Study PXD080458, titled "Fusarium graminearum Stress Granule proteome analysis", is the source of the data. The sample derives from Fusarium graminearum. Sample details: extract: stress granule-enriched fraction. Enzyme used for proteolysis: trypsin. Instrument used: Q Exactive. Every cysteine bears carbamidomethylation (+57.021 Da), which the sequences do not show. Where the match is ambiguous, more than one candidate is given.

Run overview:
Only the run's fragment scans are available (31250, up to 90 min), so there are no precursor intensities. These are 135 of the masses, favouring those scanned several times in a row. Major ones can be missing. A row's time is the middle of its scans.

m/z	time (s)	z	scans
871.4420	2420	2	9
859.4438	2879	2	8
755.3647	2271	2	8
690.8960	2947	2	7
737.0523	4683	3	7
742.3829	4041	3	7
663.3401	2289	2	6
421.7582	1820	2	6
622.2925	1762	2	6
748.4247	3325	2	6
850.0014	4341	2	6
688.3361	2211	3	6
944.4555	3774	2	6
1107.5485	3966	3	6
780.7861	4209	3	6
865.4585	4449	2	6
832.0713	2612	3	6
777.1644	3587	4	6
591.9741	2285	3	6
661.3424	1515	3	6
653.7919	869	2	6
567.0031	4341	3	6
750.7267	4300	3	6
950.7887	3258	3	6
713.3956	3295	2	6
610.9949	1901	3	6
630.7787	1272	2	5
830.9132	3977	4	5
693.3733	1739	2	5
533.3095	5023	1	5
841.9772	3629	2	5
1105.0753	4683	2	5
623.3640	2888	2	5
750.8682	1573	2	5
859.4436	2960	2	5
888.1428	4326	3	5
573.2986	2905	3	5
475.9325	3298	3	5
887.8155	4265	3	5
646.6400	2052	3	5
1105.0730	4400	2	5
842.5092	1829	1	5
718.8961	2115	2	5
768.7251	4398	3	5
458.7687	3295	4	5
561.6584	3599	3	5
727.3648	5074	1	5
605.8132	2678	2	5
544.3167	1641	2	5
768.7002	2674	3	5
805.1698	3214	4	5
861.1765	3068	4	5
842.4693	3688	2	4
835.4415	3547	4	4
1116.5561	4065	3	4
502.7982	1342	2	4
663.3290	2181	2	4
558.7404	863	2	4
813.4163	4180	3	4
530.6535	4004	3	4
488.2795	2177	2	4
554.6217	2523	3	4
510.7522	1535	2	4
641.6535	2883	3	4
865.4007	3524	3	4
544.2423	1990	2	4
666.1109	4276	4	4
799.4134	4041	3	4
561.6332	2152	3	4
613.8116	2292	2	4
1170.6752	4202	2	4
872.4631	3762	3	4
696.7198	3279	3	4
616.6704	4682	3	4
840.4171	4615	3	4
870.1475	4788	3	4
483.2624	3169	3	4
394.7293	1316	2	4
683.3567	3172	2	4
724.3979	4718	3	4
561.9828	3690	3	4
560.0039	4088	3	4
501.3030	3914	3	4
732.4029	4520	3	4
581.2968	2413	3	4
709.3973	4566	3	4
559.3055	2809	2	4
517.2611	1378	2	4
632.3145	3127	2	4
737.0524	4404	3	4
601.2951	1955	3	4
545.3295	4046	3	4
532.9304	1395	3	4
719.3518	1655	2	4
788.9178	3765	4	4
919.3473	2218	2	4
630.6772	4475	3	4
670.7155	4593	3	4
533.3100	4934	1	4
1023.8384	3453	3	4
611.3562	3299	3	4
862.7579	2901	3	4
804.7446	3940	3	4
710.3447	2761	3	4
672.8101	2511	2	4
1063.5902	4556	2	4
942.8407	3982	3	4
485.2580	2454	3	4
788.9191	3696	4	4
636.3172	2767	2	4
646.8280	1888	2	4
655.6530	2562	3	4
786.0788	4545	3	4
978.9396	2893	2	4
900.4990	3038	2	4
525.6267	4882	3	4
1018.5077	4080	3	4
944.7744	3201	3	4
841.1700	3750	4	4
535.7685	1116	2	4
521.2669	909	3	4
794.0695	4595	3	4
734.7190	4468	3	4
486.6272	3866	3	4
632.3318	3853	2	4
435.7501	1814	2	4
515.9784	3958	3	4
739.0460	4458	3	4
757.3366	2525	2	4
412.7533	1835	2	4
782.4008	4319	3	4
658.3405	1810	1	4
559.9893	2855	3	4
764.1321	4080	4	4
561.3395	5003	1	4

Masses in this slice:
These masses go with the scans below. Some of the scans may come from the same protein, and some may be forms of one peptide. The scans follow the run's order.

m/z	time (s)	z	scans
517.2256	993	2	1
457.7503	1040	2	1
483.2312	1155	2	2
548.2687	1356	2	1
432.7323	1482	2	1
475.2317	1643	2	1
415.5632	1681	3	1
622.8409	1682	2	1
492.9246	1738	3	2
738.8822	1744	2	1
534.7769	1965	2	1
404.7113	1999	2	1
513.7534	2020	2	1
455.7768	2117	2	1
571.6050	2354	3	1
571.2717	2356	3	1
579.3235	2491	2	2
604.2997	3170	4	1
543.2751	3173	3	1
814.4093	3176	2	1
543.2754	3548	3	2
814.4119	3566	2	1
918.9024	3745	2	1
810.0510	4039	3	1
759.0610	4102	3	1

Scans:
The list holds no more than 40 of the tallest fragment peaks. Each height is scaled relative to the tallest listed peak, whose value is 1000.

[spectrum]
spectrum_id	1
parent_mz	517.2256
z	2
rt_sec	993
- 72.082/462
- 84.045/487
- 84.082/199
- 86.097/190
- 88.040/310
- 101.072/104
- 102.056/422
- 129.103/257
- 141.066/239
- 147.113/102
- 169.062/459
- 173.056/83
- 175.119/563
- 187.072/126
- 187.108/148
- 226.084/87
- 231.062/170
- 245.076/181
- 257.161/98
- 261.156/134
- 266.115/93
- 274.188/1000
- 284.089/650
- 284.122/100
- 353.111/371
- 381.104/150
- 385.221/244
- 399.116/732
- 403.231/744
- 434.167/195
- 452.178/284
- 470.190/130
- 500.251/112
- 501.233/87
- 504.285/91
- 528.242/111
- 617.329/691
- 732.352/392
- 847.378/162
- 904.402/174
Ranked matches:
1) EGDDVDEVR (very strong)
Source protein: Uncharacterized protein (FUG_LOCUS407377, A0A4U9EZ64, Gibberella zeae)
Peak annotations: Imm-V at 72.082, Imm-E-H2O at 84.045, Imm-D at 88.040, a1 at 102.056, b2-H2O at 169.062, int. GD at 173.056, y1 at 175.119, b2 at 187.072, int. DD at 231.062, int. DE at 245.076, y2-NH3 at 257.161, y2 at 274.188, b3-H2O at 284.089, y3-H2O at 385.221, b4-H2O at 399.116, y3 at 403.231, y4-H2O at 500.251, y4-NH3 at 501.233, y5 at 617.329, y6 at 732.352, y7 at 847.378, y8 at 904.402

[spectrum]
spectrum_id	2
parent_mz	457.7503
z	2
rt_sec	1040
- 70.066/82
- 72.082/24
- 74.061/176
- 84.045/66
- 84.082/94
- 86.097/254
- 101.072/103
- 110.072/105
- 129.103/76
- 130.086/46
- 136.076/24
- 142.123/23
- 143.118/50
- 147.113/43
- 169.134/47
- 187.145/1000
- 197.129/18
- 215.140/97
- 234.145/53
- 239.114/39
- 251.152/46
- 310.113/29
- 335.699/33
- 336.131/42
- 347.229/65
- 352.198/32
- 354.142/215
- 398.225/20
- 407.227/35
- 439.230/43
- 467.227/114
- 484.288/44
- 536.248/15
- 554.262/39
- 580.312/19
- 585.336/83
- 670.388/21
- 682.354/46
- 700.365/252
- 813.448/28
Ranked matches:
1) TLDTHLSK (very strong)
Source protein: Glutathione S-transferase (FUG_LOCUS511876, A0A4U9EYM9, Gibberella zeae)
Peak annotations: a1 at 74.061, Imm-K-NH3 at 84.082, Imm-L/I at 86.097, Imm-H at 110.072, y1-H2O at 129.103, y1-NH3 at 130.086, y1 at 147.113, a2 at 187.145, b2-H2O at 197.129, b2 at 215.140, y2 at 234.145, int. TH at 239.114, int. HL at 251.152, int. DTH-H2O at 336.131, y3 at 347.229, int. THL at 352.198, int. DTH at 354.142, y7-H2O²⁺ at 398.225, y7²⁺ at 407.227, int. THLS at 439.230, int. LDTH at 467.227, y4 at 484.288, y5 at 585.336, y6-H2O at 682.354, y6 at 700.365, y7 at 813.448

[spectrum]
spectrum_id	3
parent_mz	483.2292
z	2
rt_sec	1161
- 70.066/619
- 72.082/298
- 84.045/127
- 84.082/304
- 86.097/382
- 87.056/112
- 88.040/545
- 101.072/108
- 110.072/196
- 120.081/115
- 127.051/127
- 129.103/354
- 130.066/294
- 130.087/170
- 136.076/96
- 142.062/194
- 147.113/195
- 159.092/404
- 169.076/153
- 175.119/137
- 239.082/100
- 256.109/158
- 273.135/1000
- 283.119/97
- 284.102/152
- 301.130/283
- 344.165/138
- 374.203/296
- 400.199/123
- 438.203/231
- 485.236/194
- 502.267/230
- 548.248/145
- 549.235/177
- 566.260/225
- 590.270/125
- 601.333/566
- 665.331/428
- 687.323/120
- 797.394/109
Ranked matches:
1) NWVQSGM(+15.99)K (very strong)
Source protein: Glutathione S-transferase (FUG_LOCUS511876, A0A4U9EYM9, Gibberella zeae)
Peak annotations: Imm-V at 72.082, Imm-Q-NH3 at 84.045, Imm-K-NH3 at 84.082, a1 at 87.056, Imm-Q at 101.072, y1-H2O at 129.103, y1-NH3 at 130.087, y1 at 147.113, Imm-W at 159.092, a2 at 273.135, b2-H2O at 283.119, b2-NH3 at 284.102, b2 at 301.130, y4-CH4SO at 374.203, b3 at 400.199, y4 at 438.203, y5-CH4SO at 502.267, y5-H2O at 548.248, y5-NH3 at 549.235, y5 at 566.260, y6-CH4SO at 601.333, y6 at 665.331

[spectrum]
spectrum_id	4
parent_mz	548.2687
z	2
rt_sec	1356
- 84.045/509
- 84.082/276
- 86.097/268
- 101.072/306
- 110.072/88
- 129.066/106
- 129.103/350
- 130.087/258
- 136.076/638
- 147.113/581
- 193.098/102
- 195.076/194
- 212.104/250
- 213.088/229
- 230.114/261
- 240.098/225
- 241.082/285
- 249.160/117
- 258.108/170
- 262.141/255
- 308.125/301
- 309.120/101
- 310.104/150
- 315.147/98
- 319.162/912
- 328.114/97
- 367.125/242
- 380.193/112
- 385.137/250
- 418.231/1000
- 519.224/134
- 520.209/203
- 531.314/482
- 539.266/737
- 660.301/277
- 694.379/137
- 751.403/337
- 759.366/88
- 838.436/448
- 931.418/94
Ranked matches:
1) QESGYIVGDK (very strong)
Source protein: Glutathione S-transferase (FUG_LOCUS511876, A0A4U9EYM9, Gibberella zeae)
Peak annotations: Imm-E-H2O at 84.045, Imm-K-NH3 at 84.082, Imm-L/I at 86.097, a1 at 101.072, y1-H2O at 129.103, y1-NH3 at 130.087, Imm-Y at 136.076, y1 at 147.113, a2 at 230.114, b2-H2O at 240.098, b2-NH3 at 241.082, b2 at 258.108, y2 at 262.141, int. SGY at 308.125, y3 at 319.162, b3-NH3 at 328.114, b4-NH3 at 385.137, y4 at 418.231, y5 at 531.314, precursor-H2O²⁺ at 539.266, b6-H2O at 660.301, y6 at 694.379, y7 at 751.403, b7-H2O at 759.366, y8 at 838.436, b9-H2O at 931.418

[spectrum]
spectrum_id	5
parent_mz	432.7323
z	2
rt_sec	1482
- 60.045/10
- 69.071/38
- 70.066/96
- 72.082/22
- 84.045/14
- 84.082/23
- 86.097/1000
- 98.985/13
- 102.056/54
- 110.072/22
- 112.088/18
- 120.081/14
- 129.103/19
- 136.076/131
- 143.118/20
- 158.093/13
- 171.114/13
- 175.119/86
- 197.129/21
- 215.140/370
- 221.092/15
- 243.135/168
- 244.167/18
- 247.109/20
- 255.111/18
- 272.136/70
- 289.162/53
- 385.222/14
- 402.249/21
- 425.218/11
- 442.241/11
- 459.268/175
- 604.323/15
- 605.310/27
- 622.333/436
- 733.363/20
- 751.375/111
Ranked matches:
1) IEYGINR (very strong)
Source protein: Glutathione S-transferase (FUG_LOCUS511876, A0A4U9EYM9, Gibberella zeae)
Peak annotations: Imm-E-H2O at 84.045, Imm-L/I at 86.097, Imm-E at 102.056, Imm-R-NH3 at 112.088, Imm-Y at 136.076, int. GI-CO at 143.118, y1-NH3 at 158.093, int. GI at 171.114, y1 at 175.119, a2 at 215.140, int. YG at 221.092, b2 at 243.135, y2-NH3 at 272.136, y2 at 289.162, y3-NH3 at 385.222, y3 at 402.249, y4-NH3 at 442.241, y4 at 459.268, y5-NH3 at 605.310, y5 at 622.333, y6-H2O at 733.363, y6 at 751.375

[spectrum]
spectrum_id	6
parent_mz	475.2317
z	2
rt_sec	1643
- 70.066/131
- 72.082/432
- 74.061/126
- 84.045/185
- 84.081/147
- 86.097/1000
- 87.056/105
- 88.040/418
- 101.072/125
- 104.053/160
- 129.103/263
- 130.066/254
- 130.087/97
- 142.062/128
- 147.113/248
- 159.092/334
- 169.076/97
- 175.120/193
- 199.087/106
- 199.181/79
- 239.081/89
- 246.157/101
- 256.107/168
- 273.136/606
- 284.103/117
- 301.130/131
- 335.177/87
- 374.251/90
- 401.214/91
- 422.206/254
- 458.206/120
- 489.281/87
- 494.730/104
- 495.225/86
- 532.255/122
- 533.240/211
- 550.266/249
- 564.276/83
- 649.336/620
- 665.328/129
Compared with scan 3, the neutral mass is about 16.00 Da lighter. Recurring here: that scan's b2 and y1. Shifted by that mass: scan 3's y4 to 422.206, y5 to 550.266, y6 to 649.336.
Ranked matches:
1) NWVQSGMK (very strong)
Source protein: Glutathione S-transferase (FUG_LOCUS511876, A0A4U9EYM9, Gibberella zeae)
Peak annotations: Imm-V at 72.082, Imm-Q-NH3 at 84.045, Imm-K-NH3 at 84.081, a1 at 87.056, Imm-Q at 101.072, Imm-M at 104.053, y1-H2O at 129.103, y1-NH3 at 130.087, y1 at 147.113, Imm-W at 159.092, a2 at 273.136, b2-NH3 at 284.103, b2 at 301.130, y3 at 335.177, y4 at 422.206, y5-H2O at 532.255, y5-NH3 at 533.240, y5 at 550.266, y6 at 649.336

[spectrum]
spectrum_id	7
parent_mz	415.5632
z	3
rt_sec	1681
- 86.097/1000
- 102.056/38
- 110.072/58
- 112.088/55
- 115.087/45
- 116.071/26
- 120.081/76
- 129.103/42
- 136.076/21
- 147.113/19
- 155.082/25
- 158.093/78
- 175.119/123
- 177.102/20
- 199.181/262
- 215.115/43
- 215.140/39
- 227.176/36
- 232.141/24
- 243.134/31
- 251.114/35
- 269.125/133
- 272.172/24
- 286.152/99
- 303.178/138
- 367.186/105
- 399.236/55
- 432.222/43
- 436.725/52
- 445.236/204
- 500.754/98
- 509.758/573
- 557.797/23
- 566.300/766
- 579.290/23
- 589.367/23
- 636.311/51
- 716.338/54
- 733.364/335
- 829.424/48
Ranked matches:
1) LLERPGFEAGR (very strong)
Source protein: Glutathione S-transferase (FUG_LOCUS511876, A0A4U9EYM9, Gibberella zeae)
Peak annotations: Imm-L/I at 86.097, Imm-E at 102.056, Imm-R-NH3 at 112.088, Imm-F at 120.081, int. PG at 155.082, y1-NH3 at 158.093, y1 at 175.119, a2 at 199.181, y2-NH3 at 215.115, int. LE-CO at 215.140, b2 at 227.176, y2 at 232.141, int. LE at 243.134, y3-NH3 at 286.152, y3 at 303.178, y7²⁺ at 367.186, int. LER at 399.236, y4 at 432.222, y8-NH3²⁺ at 436.725, y8²⁺ at 445.236, y9-H2O²⁺ at 500.754, y9²⁺ at 509.758, y10²⁺ at 566.300, y5 at 579.290, y6 at 636.311, y7-NH3 at 716.338, y7 at 733.364

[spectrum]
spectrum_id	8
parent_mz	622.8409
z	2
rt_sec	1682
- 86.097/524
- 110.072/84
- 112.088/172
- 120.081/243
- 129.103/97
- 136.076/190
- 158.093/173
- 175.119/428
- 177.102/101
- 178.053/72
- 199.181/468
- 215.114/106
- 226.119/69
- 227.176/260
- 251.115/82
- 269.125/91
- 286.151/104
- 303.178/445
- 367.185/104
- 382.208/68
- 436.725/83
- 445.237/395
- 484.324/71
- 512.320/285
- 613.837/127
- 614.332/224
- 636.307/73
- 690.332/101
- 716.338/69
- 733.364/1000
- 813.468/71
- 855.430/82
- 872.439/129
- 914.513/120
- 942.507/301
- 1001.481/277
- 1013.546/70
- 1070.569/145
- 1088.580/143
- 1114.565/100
Same neutral mass as scan 7, in a different charge state and at about the same time. Shared peaks include scan 7's b2, y1, y3, y6, y7, y7²⁺ and y8²⁺.
Ranked matches:
1) LLERPGFEAGR (very strong)
Source protein: Glutathione S-transferase (FUG_LOCUS511876, A0A4U9EYM9, Gibberella zeae)
Peak annotations: Imm-L/I at 86.097, Imm-R-NH3 at 112.088, Imm-F at 120.081, y1-NH3 at 158.093, y1 at 175.119, a2 at 199.181, y2-NH3 at 215.114, b2 at 227.176, y3-NH3 at 286.151, y3 at 303.178, y7²⁺ at 367.185, y8-NH3²⁺ at 436.725, y8²⁺ at 445.237, a4 at 484.324, b4 at 512.320, precursor-H2O²⁺ at 613.837, precursor-NH3²⁺ at 614.332, y6 at 636.307, y7-NH3 at 716.338, y7 at 733.364, b7 at 813.468, y8-NH3 at 872.439, a8 at 914.513, b8 at 942.507, y9-NH3 at 1001.481, b9 at 1013.546, b10 at 1070.569, y10-NH3 at 1114.565

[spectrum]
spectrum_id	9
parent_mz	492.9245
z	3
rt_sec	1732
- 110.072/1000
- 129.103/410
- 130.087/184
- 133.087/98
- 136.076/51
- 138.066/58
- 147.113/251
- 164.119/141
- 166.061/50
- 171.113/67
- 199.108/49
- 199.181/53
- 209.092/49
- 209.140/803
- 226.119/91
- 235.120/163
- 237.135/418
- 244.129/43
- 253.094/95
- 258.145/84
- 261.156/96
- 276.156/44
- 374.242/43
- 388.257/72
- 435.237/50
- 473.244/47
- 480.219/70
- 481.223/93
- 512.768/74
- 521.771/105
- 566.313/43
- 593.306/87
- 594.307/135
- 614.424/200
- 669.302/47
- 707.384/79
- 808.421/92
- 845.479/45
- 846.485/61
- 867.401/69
Ranked matches:
1) HVPTPHTAFDLNK (very strong)
Source protein: Glutathione S-transferase (FUG_LOCUS511876, A0A4U9EYM9, Gibberella zeae)
Peak annotations: Imm-H at 110.072, y1-H2O at 129.103, y1-NH3 at 130.087, y1 at 147.113, int. PT-CO at 171.113, int. PT at 199.108, a2 at 209.140, int. PH at 235.120, b2 at 237.135, y2-NH3 at 244.129, y2 at 261.156, y3 at 374.242, b4 at 435.237, y8²⁺ at 473.244, y9-H2O²⁺ at 512.768, y9²⁺ at 521.771, int. PHTAFD at 669.302, y7 at 808.421

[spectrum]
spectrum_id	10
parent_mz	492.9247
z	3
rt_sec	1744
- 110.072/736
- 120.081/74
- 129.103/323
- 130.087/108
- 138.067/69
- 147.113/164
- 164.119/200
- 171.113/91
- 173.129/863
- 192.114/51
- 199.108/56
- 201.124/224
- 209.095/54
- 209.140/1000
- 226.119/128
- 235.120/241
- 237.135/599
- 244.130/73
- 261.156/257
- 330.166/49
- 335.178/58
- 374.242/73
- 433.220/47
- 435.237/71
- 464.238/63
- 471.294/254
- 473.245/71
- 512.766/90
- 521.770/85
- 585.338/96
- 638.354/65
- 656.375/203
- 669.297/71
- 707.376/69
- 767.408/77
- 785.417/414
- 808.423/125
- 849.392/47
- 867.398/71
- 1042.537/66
Same precursor as scan 9 and at about the same time. The peaks in common include that scan's b2, b4, y1, y2, y3, y7, y8²⁺ and y9²⁺.
Ranked matches:
1) HVPTPHTAFDLNK (very strong)
Source protein: Glutathione S-transferase (FUG_LOCUS511876, A0A4U9EYM9, Gibberella zeae)
Peak annotations: Imm-H at 110.072, Imm-F at 120.081, y1-H2O at 129.103, y1-NH3 at 130.087, y1 at 147.113, int. PT-CO at 171.113, int. PT at 199.108, a2 at 209.140, int. PH at 235.120, b2 at 237.135, y2-NH3 at 244.130, y2 at 261.156, b6²⁺ at 335.178, y3 at 374.242, int. PTPH at 433.220, b4 at 435.237, y8-H2O²⁺ at 464.238, y8²⁺ at 473.245, y9-H2O²⁺ at 512.766, y9²⁺ at 521.770, int. PHTAFD at 669.297, y6 at 707.376, y7 at 808.423, y9 at 1042.537
Probable co-eluting peptide: SLEANPLGGK, 2+, precursor 493.27. Ions: b2 at 201.124, b3 at 330.166, y5 at 471.294, y6 at 585.338, y7 at 656.375, y8 at 785.417

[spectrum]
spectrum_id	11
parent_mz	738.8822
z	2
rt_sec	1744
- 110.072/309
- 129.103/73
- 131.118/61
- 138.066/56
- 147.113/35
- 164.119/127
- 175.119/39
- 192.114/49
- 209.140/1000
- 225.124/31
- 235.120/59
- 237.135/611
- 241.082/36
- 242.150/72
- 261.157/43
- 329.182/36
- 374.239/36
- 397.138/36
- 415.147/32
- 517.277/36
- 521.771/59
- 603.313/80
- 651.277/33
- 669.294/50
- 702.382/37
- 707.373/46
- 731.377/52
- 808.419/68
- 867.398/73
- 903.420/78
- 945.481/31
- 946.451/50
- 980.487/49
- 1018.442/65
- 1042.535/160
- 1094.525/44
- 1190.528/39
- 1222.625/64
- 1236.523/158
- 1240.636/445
The same neutral mass as scan 9, in a different charge state and at about the same time. Shared peaks include scan 9's b2, y1, y2, y3, y7 and y9²⁺.
Ranked matches:
1) HVPTPHTAFDLNK (very strong)
Source protein: Glutathione S-transferase (FUG_LOCUS511876, A0A4U9EYM9, Gibberella zeae)
Peak annotations: Imm-H at 110.072, y1-H2O at 129.103, y1 at 147.113, a2 at 209.140, int. PH at 235.120, b2 at 237.135, y2 at 261.157, y3 at 374.239, y9²⁺ at 521.771, y6 at 707.373, y7 at 808.419, y8 at 945.481, y9 at 1042.535, y11-H2O at 1222.625, y11 at 1240.636

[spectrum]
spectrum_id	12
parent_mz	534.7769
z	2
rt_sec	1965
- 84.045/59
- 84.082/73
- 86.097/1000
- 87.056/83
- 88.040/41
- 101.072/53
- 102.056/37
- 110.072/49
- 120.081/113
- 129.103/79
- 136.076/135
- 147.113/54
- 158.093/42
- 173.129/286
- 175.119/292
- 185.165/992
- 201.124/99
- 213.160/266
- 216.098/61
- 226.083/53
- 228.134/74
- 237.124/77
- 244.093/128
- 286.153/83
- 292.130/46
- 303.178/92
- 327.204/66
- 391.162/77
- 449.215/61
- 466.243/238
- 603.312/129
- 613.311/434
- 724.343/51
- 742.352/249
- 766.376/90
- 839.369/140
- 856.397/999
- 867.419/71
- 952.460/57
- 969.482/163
Ranked matches:
1) VLNEFYQR (very strong)
Source protein: V-type proton ATPase subunit B (FUG_LOCUS541989, A0A4E9EKW7, Gibberella zeae)
Peak annotations: Imm-E-H2O at 84.045, Imm-L/I at 86.097, Imm-N at 87.056, Imm-Q at 101.072, Imm-E at 102.056, Imm-F at 120.081, Imm-Y at 136.076, y1-NH3 at 158.093, y1 at 175.119, a2 at 185.165, b2 at 213.160, int. NE-CO at 216.098, int. NE-H2O at 226.083, int. LN at 228.134, int. NE at 244.093, y2-NH3 at 286.153, int. YQ at 292.130, y2 at 303.178, b3 at 327.204, int. NEF at 391.162, y3-NH3 at 449.215, y3 at 466.243, b5 at 603.312, y4 at 613.311, y5-H2O at 724.343, y5 at 742.352, b6 at 766.376, y6-NH3 at 839.369, y6 at 856.397, y7-NH3 at 952.460, y7 at 969.482

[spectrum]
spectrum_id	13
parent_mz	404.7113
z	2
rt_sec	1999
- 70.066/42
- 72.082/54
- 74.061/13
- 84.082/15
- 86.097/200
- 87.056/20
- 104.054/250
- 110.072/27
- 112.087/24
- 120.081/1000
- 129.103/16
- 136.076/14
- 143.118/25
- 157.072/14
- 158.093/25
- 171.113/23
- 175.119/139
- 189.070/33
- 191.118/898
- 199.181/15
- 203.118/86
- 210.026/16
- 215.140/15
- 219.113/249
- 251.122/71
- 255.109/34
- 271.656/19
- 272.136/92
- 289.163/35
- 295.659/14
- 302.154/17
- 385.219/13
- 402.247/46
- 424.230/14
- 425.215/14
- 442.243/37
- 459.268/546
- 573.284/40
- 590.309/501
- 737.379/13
Ranked matches:
1) AFMGLNR (very strong)
Source protein: Uncharacterized protein (FUG_LOCUS407377, A0A4U9EZ64, Gibberella zeae)
Peak annotations: Imm-L/I at 86.097, Imm-N at 87.056, Imm-M at 104.054, Imm-R-NH3 at 112.087, Imm-F at 120.081, int. GL-CO at 143.118, y1-NH3 at 158.093, int. GL at 171.113, y1 at 175.119, int. MG at 189.070, a2 at 191.118, b2 at 219.113, y2-NH3 at 272.136, y2 at 289.163, y5²⁺ at 295.659, int. MGL at 302.154, y3-NH3 at 385.219, y3 at 402.247, y4-NH3 at 442.243, y4 at 459.268, y5-NH3 at 573.284, y5 at 590.309, y6 at 737.379

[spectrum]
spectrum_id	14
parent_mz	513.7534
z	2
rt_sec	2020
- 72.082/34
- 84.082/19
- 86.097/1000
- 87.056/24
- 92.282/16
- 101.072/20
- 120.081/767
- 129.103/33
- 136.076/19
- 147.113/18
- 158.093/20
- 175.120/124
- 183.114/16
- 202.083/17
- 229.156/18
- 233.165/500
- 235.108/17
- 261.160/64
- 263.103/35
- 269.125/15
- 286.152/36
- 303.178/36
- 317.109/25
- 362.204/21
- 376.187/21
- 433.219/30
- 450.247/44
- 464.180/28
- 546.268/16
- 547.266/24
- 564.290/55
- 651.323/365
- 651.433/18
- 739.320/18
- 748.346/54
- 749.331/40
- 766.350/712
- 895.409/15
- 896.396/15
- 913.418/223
Ranked matches:
1) LFDSNFQR (strong)
Peak annotations: Imm-L/I at 86.097, Imm-N at 87.056, Imm-Q at 101.072, Imm-F at 120.081, y1-NH3 at 158.093, y1 at 175.120, int. SN at 202.083, a2 at 233.165, int. FD-CO at 235.108, b2 at 261.160, int. FD at 263.103, y2-NH3 at 286.152, y2 at 303.178, int. DSN at 317.109, b3 at 376.187, y3-NH3 at 433.219, y3 at 450.247, int. FDSN at 464.180, y4-NH3 at 547.266, y4 at 564.290, y5 at 651.323, y6-H2O at 748.346, y6 at 766.350, y7-H2O at 895.409, y7-NH3 at 896.396, y7 at 913.418

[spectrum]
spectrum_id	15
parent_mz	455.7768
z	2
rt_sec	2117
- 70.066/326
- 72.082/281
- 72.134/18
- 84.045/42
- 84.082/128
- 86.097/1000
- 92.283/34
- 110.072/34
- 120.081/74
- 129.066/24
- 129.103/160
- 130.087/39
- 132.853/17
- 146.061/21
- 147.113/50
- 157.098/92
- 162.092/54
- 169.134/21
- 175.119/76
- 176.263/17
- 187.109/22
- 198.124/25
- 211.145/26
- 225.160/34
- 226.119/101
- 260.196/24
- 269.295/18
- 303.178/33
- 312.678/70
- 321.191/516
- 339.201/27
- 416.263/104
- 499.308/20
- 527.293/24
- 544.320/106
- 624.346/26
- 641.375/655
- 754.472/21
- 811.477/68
Ranked matches:
1) VGLPQLQR (very strong)
Source protein: Uncharacterized protein (FUG_LOCUS407377, A0A4U9EZ64, Gibberella zeae)
Peak annotations: Imm-P at 70.066, Imm-V at 72.082, Imm-Q-NH3 at 84.045, Imm-L/I at 86.097, a2 at 129.103, b2 at 157.098, y1 at 175.119, int. PQ-CO at 198.124, int. LP at 211.145, int. PQ at 226.119, y2 at 303.178, y5-NH3²⁺ at 312.678, y5²⁺ at 321.191, int. LPQ at 339.201, y3 at 416.263, y4-NH3 at 527.293, y4 at 544.320, y5-NH3 at 624.346, y5 at 641.375, y7 at 811.477

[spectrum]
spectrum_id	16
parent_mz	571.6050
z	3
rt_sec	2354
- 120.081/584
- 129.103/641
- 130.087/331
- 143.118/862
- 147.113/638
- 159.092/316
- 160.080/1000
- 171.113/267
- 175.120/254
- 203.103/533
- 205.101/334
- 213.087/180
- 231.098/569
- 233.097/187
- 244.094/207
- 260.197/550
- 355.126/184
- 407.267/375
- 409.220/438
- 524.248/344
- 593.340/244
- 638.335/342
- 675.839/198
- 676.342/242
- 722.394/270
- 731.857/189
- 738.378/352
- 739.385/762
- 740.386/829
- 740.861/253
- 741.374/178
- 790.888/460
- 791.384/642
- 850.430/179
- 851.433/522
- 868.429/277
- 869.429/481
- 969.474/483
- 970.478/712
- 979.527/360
Ranked matches:
1) MTENEQKEEWFLK selected as M+1 (very strong)
Source protein: Glutathione S-transferase (FUG_LOCUS511876, A0A4U9EYM9, Gibberella zeae)
Peak annotations: Imm-F at 120.081, y1-H2O at 129.103, y1-NH3 at 130.087, y1 at 147.113, Imm-W at 159.092, a2 at 205.101, b2 at 233.097, y2 at 260.197, y3 at 407.267, y4 at 593.340, y10²⁺ at 675.839, y10²⁺ 13C at 676.342, y5 at 722.394, y12²⁺ at 790.888, y12²⁺ 13C at 791.384, y6 at 851.433, y7 at 979.527

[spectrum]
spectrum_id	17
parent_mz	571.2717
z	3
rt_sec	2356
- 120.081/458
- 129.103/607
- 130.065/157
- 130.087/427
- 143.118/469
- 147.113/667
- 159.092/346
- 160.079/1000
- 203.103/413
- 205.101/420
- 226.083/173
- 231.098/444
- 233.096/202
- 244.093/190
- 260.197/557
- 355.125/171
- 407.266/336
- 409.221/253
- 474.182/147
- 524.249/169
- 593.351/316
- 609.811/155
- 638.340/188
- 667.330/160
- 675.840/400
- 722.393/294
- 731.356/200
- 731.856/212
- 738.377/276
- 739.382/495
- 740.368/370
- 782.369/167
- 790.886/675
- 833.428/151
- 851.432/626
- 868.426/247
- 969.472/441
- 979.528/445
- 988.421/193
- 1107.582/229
Ranked matches:
1) MTENEQKEEWFLK (very strong)
Source protein: Glutathione S-transferase (FUG_LOCUS511876, A0A4U9EYM9, Gibberella zeae)
Peak annotations: Imm-F at 120.081, y1-H2O at 129.103, y1-NH3 at 130.087, y1 at 147.113, Imm-W at 159.092, int. TE-CO at 203.103, a2 at 205.101, int. EN-H2O at 226.083, int. TE at 231.098, b2 at 233.096, int. EN at 244.093, y2 at 260.197, y3 at 407.266, int. TENE at 474.182, y4 at 593.351, y9-H2O²⁺ at 609.811, y10-NH3²⁺ at 667.330, y10²⁺ at 675.840, y5 at 722.393, y11-H2O²⁺ at 731.356, y11-NH3²⁺ at 731.856, y11²⁺ at 740.368, y12-NH3²⁺ at 782.369, y12²⁺ at 790.886, y6-H2O at 833.428, y6 at 851.432, y7 at 979.528, y8 at 1107.582

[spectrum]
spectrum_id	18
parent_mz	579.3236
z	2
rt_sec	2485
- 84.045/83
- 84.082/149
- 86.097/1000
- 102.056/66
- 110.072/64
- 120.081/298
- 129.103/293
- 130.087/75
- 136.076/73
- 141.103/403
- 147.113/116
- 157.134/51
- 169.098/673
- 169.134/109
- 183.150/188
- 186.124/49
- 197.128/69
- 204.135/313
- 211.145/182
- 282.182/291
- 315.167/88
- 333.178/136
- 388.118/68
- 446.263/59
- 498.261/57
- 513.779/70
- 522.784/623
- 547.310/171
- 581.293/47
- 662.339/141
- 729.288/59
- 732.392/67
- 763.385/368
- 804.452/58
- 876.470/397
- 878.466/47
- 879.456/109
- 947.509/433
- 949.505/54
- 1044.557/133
Ranked matches:
1) IPALTDTLEGK (very strong)
Source protein: Glutathione S-transferase (FUG_LOCUS511876, A0A4U9EYM9, Gibberella zeae)
Peak annotations: Imm-E-H2O at 84.045, Imm-K-NH3 at 84.082, Imm-L/I at 86.097, Imm-E at 102.056, y1-H2O at 129.103, y1-NH3 at 130.087, int. PA-CO at 141.103, y1 at 147.113, int. PA at 169.098, a2 at 183.150, y2-H2O at 186.124, y2 at 204.135, b2 at 211.145, b3 at 282.182, y3-H2O at 315.167, y3 at 333.178, y4 at 446.263, int. PALTD at 498.261, y10-H2O²⁺ at 513.779, y10²⁺ at 522.784, y5 at 547.310, y6 at 662.339, y7 at 763.385, y8 at 876.470, y9 at 947.509, y10 at 1044.557

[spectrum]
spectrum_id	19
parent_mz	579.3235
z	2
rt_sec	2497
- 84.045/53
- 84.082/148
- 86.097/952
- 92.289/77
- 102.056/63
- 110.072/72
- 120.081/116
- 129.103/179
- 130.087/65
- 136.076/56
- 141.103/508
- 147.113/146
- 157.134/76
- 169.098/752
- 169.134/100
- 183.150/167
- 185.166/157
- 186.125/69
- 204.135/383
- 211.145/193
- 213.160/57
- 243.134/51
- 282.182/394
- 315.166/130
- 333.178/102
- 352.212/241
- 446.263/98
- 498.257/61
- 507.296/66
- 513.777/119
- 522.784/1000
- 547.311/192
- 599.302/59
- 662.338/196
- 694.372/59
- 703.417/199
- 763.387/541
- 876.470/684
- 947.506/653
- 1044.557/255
Same precursor as scan 18 and at about the same time. Shared peaks include that scan's y4, y5, y6, y7, y8, y9, y10 and y10²⁺.
Ranked matches:
1) IPALTDTLEGK (very strong)
Source protein: Glutathione S-transferase (FUG_LOCUS511876, A0A4U9EYM9, Gibberella zeae)
Peak annotations: Imm-E-H2O at 84.045, Imm-K-NH3 at 84.082, Imm-L/I at 86.097, Imm-E at 102.056, y1-H2O at 129.103, y1-NH3 at 130.087, int. PA-CO at 141.103, y1 at 147.113, int. PA at 169.098, a2 at 183.150, y2-H2O at 186.125, y2 at 204.135, b2 at 211.145, int. LE at 243.134, b3 at 282.182, y3-H2O at 315.166, y3 at 333.178, y4 at 446.263, int. PALTD at 498.257, y10-H2O²⁺ at 513.777, y10²⁺ at 522.784, y5 at 547.311, int. PALTDT at 599.302, y6 at 662.338, b7-H2O at 694.372, y7 at 763.387, y8 at 876.470, y9 at 947.506, y10 at 1044.557

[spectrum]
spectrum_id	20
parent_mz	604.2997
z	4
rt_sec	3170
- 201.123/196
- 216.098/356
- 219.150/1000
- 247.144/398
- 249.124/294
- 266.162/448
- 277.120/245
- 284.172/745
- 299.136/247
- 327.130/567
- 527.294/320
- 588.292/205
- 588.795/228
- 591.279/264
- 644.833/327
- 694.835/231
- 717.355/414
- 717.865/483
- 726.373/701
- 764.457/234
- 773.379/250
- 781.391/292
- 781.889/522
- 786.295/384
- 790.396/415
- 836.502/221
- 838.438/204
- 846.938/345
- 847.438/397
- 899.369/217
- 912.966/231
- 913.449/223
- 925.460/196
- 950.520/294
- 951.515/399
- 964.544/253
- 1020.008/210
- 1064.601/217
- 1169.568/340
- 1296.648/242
Ranked matches:
1) VFESGAMLQYLVDRYDKDHK (very strong)
Source protein: Glutathione S-transferase (FUG_LOCUS511876, A0A4U9EYM9, Gibberella zeae)
Peak annotations: int. SGA at 216.098, a2 at 219.150, b2 at 247.144, int. FE-CO at 249.124, y2-H2O at 266.162, int. FE at 277.120, y2 at 284.172, y4 at 527.294, y9²⁺ at 588.292, y9²⁺ 13C at 588.795, b6 at 591.279, y10²⁺ at 644.833, y11-H2O²⁺ at 717.355, y11-NH3²⁺ at 717.865, y11²⁺ at 726.373, y12-H2O²⁺ at 781.391, y12-NH3²⁺ at 781.889, y12²⁺ at 790.396, y13-NH3²⁺ at 838.438, y13²⁺ at 846.938, y13²⁺ 13C at 847.438, y17²⁺ at 1020.008

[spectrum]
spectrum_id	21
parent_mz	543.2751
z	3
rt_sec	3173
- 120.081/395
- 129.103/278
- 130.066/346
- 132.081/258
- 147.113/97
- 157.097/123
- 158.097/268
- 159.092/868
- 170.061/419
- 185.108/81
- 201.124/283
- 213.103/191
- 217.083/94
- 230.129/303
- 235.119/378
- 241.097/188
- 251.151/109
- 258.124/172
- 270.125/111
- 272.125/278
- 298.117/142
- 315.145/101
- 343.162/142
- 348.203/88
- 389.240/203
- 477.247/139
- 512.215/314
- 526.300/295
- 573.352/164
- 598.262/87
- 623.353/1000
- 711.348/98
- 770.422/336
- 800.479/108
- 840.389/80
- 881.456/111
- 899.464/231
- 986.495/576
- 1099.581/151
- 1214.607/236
Ranked matches:
1) WAGVDLSEFPHLEK (very strong)
Source protein: Glutathione S-transferase (FUG_LOCUS511876, A0A4U9EYM9, Gibberella zeae)
Peak annotations: Imm-F at 120.081, y1-H2O at 129.103, y1 at 147.113, int. GV at 157.097, Imm-W at 159.092, int. LS at 201.124, int. SE at 217.083, a2 at 230.129, int. PH at 235.119, int. HL at 251.151, b2 at 258.124, int. GVD at 272.125, b3 at 315.145, int. AGVD at 343.162, int. PHL at 348.203, y3 at 389.240, int. PHLE at 477.247, y4 at 526.300, y5 at 623.353, b7-H2O at 711.348, y6 at 770.422, b8-H2O at 840.389, y7-H2O at 881.456, y7 at 899.464, y8 at 986.495, y9 at 1099.581, y10 at 1214.607

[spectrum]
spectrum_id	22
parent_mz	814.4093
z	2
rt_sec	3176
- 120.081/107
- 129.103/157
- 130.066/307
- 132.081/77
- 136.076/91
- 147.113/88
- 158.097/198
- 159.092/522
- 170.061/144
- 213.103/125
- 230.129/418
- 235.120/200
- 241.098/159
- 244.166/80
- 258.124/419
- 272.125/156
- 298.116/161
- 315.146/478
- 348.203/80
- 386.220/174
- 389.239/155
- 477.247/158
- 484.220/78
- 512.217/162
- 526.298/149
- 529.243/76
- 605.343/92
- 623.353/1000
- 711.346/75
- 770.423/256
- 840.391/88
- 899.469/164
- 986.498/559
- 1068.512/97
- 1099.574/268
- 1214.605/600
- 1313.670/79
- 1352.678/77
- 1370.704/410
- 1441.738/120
Same neutral mass as scan 21, in a different charge state and at about the same time. The peaks in common include that scan's y3, y4, y5, y6, y7, y8, y9 and y10.
Ranked matches:
1) WAGVDLSEFPHLEK (very strong)
Source protein: Glutathione S-transferase (FUG_LOCUS511876, A0A4U9EYM9, Gibberella zeae)
Peak annotations: Imm-F at 120.081, y1-H2O at 129.103, y1 at 147.113, Imm-W at 159.092, a2 at 230.129, int. PH at 235.120, b2 at 258.124, int. GVD at 272.125, b3 at 315.146, int. PHL at 348.203, y3 at 389.239, int. PHLE at 477.247, y4 at 526.298, b5 at 529.243, y5-H2O at 605.343, y5 at 623.353, b7-H2O at 711.346, y6 at 770.423, b8-H2O at 840.391, y7 at 899.469, y8 at 986.498, y9 at 1099.574, y10 at 1214.605, y11 at 1313.670, b12 at 1352.678, y12 at 1370.704, y13 at 1441.738

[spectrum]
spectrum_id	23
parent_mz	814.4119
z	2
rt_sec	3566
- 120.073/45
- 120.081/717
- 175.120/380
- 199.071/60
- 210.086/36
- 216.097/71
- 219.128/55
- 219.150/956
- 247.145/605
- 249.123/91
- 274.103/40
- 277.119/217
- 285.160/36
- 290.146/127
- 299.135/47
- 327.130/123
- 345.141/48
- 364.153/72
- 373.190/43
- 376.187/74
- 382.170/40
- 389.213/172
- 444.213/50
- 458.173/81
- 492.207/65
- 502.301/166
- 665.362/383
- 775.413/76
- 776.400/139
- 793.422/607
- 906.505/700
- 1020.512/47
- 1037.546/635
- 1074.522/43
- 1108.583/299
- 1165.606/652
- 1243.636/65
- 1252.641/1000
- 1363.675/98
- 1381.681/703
Ranked matches:
1) VFESGAMLQYLVDR (very strong)
Source protein: Glutathione S-transferase (FUG_LOCUS511876, A0A4U9EYM9, Gibberella zeae)
Peak annotations: Imm-F at 120.081, y1 at 175.120, int. SGA at 216.097, a2 at 219.150, b2 at 247.145, int. FE-CO at 249.123, int. ESG at 274.103, int. FE at 277.119, y2 at 290.146, int. ESGA at 345.141, int. FES at 364.153, int. MLQ at 373.190, b3 at 376.187, y3 at 389.213, y4 at 502.301, y5 at 665.362, y6-H2O at 775.413, y6-NH3 at 776.400, y6 at 793.422, y7 at 906.505, y8-NH3 at 1020.512, y8 at 1037.546, y9 at 1108.583, y10 at 1165.606, y11 at 1252.641, y12-H2O at 1363.675, y12 at 1381.681

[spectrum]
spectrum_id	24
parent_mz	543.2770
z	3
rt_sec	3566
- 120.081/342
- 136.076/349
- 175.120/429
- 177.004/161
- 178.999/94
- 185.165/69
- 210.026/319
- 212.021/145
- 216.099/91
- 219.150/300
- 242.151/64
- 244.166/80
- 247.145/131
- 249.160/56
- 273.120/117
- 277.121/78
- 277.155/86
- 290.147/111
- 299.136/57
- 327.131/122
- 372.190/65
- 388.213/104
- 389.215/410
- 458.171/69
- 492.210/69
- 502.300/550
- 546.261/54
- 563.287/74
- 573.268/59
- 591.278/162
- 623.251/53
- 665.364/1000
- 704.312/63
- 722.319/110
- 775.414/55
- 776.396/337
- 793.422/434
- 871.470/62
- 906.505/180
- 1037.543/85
Same neutral mass as scan 23, at another charge and at about the same time. Recurring here: that scan's y1, y2, y3, y4, y5, y6, y7 and y8.
Ranked matches:
1) VFESGAMLQYLVDR (very strong)
Source protein: Glutathione S-transferase (FUG_LOCUS511876, A0A4U9EYM9, Gibberella zeae)
Peak annotations: Imm-F at 120.081, Imm-Y at 136.076, y1 at 175.120, int. SGA at 216.099, a2 at 219.150, int. LQ at 242.151, b2 at 247.145, int. YL-CO at 249.160, y2-NH3 at 273.120, int. FE at 277.121, int. YL at 277.155, y2 at 290.147, y3-NH3 at 372.190, y6-H2O²⁺ at 388.213, y3 at 389.215, y4 at 502.300, a6 at 563.287, b6-H2O at 573.268, b6 at 591.278, y5 at 665.364, b7-H2O at 704.312, b7 at 722.319, y6-H2O at 775.414, y6-NH3 at 776.396, y6 at 793.422, y7 at 906.505, y8 at 1037.543

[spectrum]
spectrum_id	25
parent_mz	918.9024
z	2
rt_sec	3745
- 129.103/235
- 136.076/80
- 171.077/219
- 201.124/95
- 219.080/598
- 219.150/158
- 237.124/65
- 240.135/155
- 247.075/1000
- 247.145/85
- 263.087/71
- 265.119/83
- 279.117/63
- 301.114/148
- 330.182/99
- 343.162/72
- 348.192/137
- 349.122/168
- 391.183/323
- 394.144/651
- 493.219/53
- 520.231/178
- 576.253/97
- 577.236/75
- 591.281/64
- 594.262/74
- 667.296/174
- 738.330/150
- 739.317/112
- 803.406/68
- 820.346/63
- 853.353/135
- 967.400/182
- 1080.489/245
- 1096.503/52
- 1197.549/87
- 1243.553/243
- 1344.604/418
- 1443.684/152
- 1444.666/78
Ranked matches:
1) DMFVTYLNDAFEKDE (very strong)
Source protein: Uncharacterized protein (FUG_LOCUS407377, A0A4U9EZ64, Gibberella zeae)
Peak annotations: Imm-Y at 136.076, int. VT at 201.124, a2 at 219.080, int. FV-CO at 219.150, int. TY-CO at 237.124, b2 at 247.075, int. FV at 247.145, y2 at 263.087, int. TY at 265.119, int. MF at 279.117, int. NDA at 301.114, int. FVT-H2O at 330.182, int. LND at 343.162, int. FVT at 348.192, y3 at 391.183, b3 at 394.144, b4 at 493.219, y4 at 520.231, b5-H2O at 576.253, b5 at 594.262, y5 at 667.296, y6 at 738.330, b6-H2O at 739.317, y7 at 853.353, y8 at 967.400, y9 at 1080.489, y10 at 1243.553, y11 at 1344.604, y12 at 1443.684

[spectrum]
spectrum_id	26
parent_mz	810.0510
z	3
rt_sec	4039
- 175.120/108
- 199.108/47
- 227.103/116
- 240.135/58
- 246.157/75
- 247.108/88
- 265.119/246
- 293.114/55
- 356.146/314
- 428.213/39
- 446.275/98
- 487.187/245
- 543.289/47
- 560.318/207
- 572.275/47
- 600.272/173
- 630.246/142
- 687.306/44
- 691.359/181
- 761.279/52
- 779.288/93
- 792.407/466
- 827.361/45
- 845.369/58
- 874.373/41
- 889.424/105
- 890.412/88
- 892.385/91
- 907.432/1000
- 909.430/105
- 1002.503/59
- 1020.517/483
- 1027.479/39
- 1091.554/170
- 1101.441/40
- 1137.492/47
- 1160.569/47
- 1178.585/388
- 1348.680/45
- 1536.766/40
Ranked matches:
1) EYPEEMISTGISAIDTMNSIAR (very strong)
Source protein: V-type proton ATPase subunit B (FUG_LOCUS541989, A0A4E9EKW7, Gibberella zeae)
Peak annotations: y1 at 175.120, int. PE-CO at 199.108, int. PE at 227.103, y2 at 246.157, a2 at 265.119, b2 at 293.114, int. PEE at 356.146, y4 at 446.275, int. PEEM at 487.187, y5-NH3 at 543.289, y5 at 560.318, int. PEEMI at 600.272, b5-H2O at 630.246, int. PEEMIS at 687.306, y6 at 691.359, b6-H2O at 761.279, b6 at 779.288, y7 at 792.407, b7-H2O at 874.373, y8-H2O at 889.424, y8-NH3 at 890.412, b7 at 892.385, y8 at 907.432, y9-H2O at 1002.503, y9 at 1020.517, y10 at 1091.554, b10 at 1137.492, y11-H2O at 1160.569, y11 at 1178.585, y13 at 1348.680, y15 at 1536.766

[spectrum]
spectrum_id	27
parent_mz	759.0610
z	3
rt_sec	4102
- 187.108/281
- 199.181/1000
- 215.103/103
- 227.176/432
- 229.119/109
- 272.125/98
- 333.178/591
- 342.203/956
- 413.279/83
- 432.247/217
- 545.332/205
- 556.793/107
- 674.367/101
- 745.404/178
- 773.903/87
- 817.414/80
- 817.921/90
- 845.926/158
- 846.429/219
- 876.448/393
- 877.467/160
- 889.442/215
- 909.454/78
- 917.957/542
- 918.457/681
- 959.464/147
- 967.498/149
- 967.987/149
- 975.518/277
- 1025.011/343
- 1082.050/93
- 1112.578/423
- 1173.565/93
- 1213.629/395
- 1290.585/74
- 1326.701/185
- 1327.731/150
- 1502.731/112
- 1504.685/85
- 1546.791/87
Ranked matches:
1) ILDVGSGSGYLTHVMAELVGEK (very strong)
Source protein: protein-L-isoaspartate(D-aspartate) O-methyltransferase (FUG_LOCUS562551, A0A2H3GGQ4, Gibberella zeae)
Peak annotations: int. DV-CO at 187.108, a2 at 199.181, int. DV at 215.103, b2 at 227.176, int. LD at 229.119, int. DVG at 272.125, y3 at 333.178, b3 at 342.203, y4 at 432.247, y5 at 545.332, y10²⁺ at 556.793, y6 at 674.367, y7 at 745.404, y14²⁺ at 773.903, y15²⁺ at 817.414, y15²⁺ 13C at 817.921, y16²⁺ at 845.926, y16²⁺ 13C at 846.429, y8 at 876.448, y17²⁺ at 889.442, y18-NH3²⁺ at 909.454, y18²⁺ at 917.957, y18²⁺ 13C at 918.457, y19²⁺ at 967.498, y9 at 975.518, y20²⁺ at 1025.011, y10 at 1112.578, y11 at 1213.629, y12 at 1326.701, y14 at 1546.791

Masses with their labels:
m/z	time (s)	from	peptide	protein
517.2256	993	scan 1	EGDDVDEVR	Uncharacterized protein (A0A4U9EZ64)
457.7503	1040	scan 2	TLDTHLSK	Glutathione S-transferase (A0A4U9EYM9)
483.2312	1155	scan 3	NWVQSGM(+15.99)K	Glutathione S-transferase (A0A4U9EYM9)
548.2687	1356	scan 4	QESGYIVGDK	Glutathione S-transferase (A0A4U9EYM9)
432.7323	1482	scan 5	IEYGINR	Glutathione S-transferase (A0A4U9EYM9)
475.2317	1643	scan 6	NWVQSGMK	Glutathione S-transferase (A0A4U9EYM9)
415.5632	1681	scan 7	LLERPGFEAGR	Glutathione S-transferase (A0A4U9EYM9)
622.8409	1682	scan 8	LLERPGFEAGR	Glutathione S-transferase (A0A4U9EYM9)
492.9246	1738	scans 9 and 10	HVPTPHTAFDLNK	Glutathione S-transferase (A0A4U9EYM9)
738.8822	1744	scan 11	HVPTPHTAFDLNK	Glutathione S-transferase (A0A4U9EYM9)
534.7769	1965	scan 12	VLNEFYQR	V-type proton ATPase subunit B (A0A4E9EKW7)
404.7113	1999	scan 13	AFMGLNR	Uncharacterized protein (A0A4U9EZ64)
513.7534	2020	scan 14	LFDSNFQR	-
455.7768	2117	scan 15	VGLPQLQR	Uncharacterized protein (A0A4U9EZ64)
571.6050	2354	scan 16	MTENEQKEEWFLK selected as M+1	Glutathione S-transferase (A0A4U9EYM9)
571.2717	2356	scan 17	MTENEQKEEWFLK	Glutathione S-transferase (A0A4U9EYM9)
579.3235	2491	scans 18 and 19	IPALTDTLEGK	Glutathione S-transferase (A0A4U9EYM9)
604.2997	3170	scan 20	VFESGAMLQYLVDRYDKDHK	Glutathione S-transferase (A0A4U9EYM9)
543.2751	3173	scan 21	WAGVDLSEFPHLEK	Glutathione S-transferase (A0A4U9EYM9)
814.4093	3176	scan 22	WAGVDLSEFPHLEK	Glutathione S-transferase (A0A4U9EYM9)
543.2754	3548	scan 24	VFESGAMLQYLVDR	Glutathione S-transferase (A0A4U9EYM9)
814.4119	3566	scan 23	VFESGAMLQYLVDR	Glutathione S-transferase (A0A4U9EYM9)
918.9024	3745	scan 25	DMFVTYLNDAFEKDE	Uncharacterized protein (A0A4U9EZ64)
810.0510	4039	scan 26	EYPEEMISTGISAIDTMNSIAR	V-type proton ATPase subunit B (A0A4E9EKW7)
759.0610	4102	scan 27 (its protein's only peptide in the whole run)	ILDVGSGSGYLTHVMAELVGEK	protein-L-isoaspartate(D-aspartate) O-methyltransferase (A0A2H3GGQ4) (rests on one peptide)

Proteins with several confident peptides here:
- Scans 1, 13, 15 and 25: 4 peptides of Uncharacterized protein (FUG_LOCUS407377, A0A4U9EZ64, Gibberella zeae). These scans cover residues 264-272, 290-297, 301-307 and 325-339 of its 339 residues.
- Scans 2, 3, 4, 5, 6, 7, 8, 9, 10, 11, 16, 17, 18, 19, 20, 21, 22, 23 and 24: 11 peptides of Glutathione S-transferase (FUG_LOCUS511876, A0A4U9EYM9, Gibberella zeae). These scans cover residues 54-66, 73-83, 87-106, 148-154, 165-182, 199-212, 217-240 and 255-262 of its 267 residues.
- Scans 12 and 26: 2 peptides of V-type proton ATPase subunit B (FUG_LOCUS541989, A0A4E9EKW7, Gibberella zeae). These scans cover residues 188-209 and 527-534 of its 564 residues.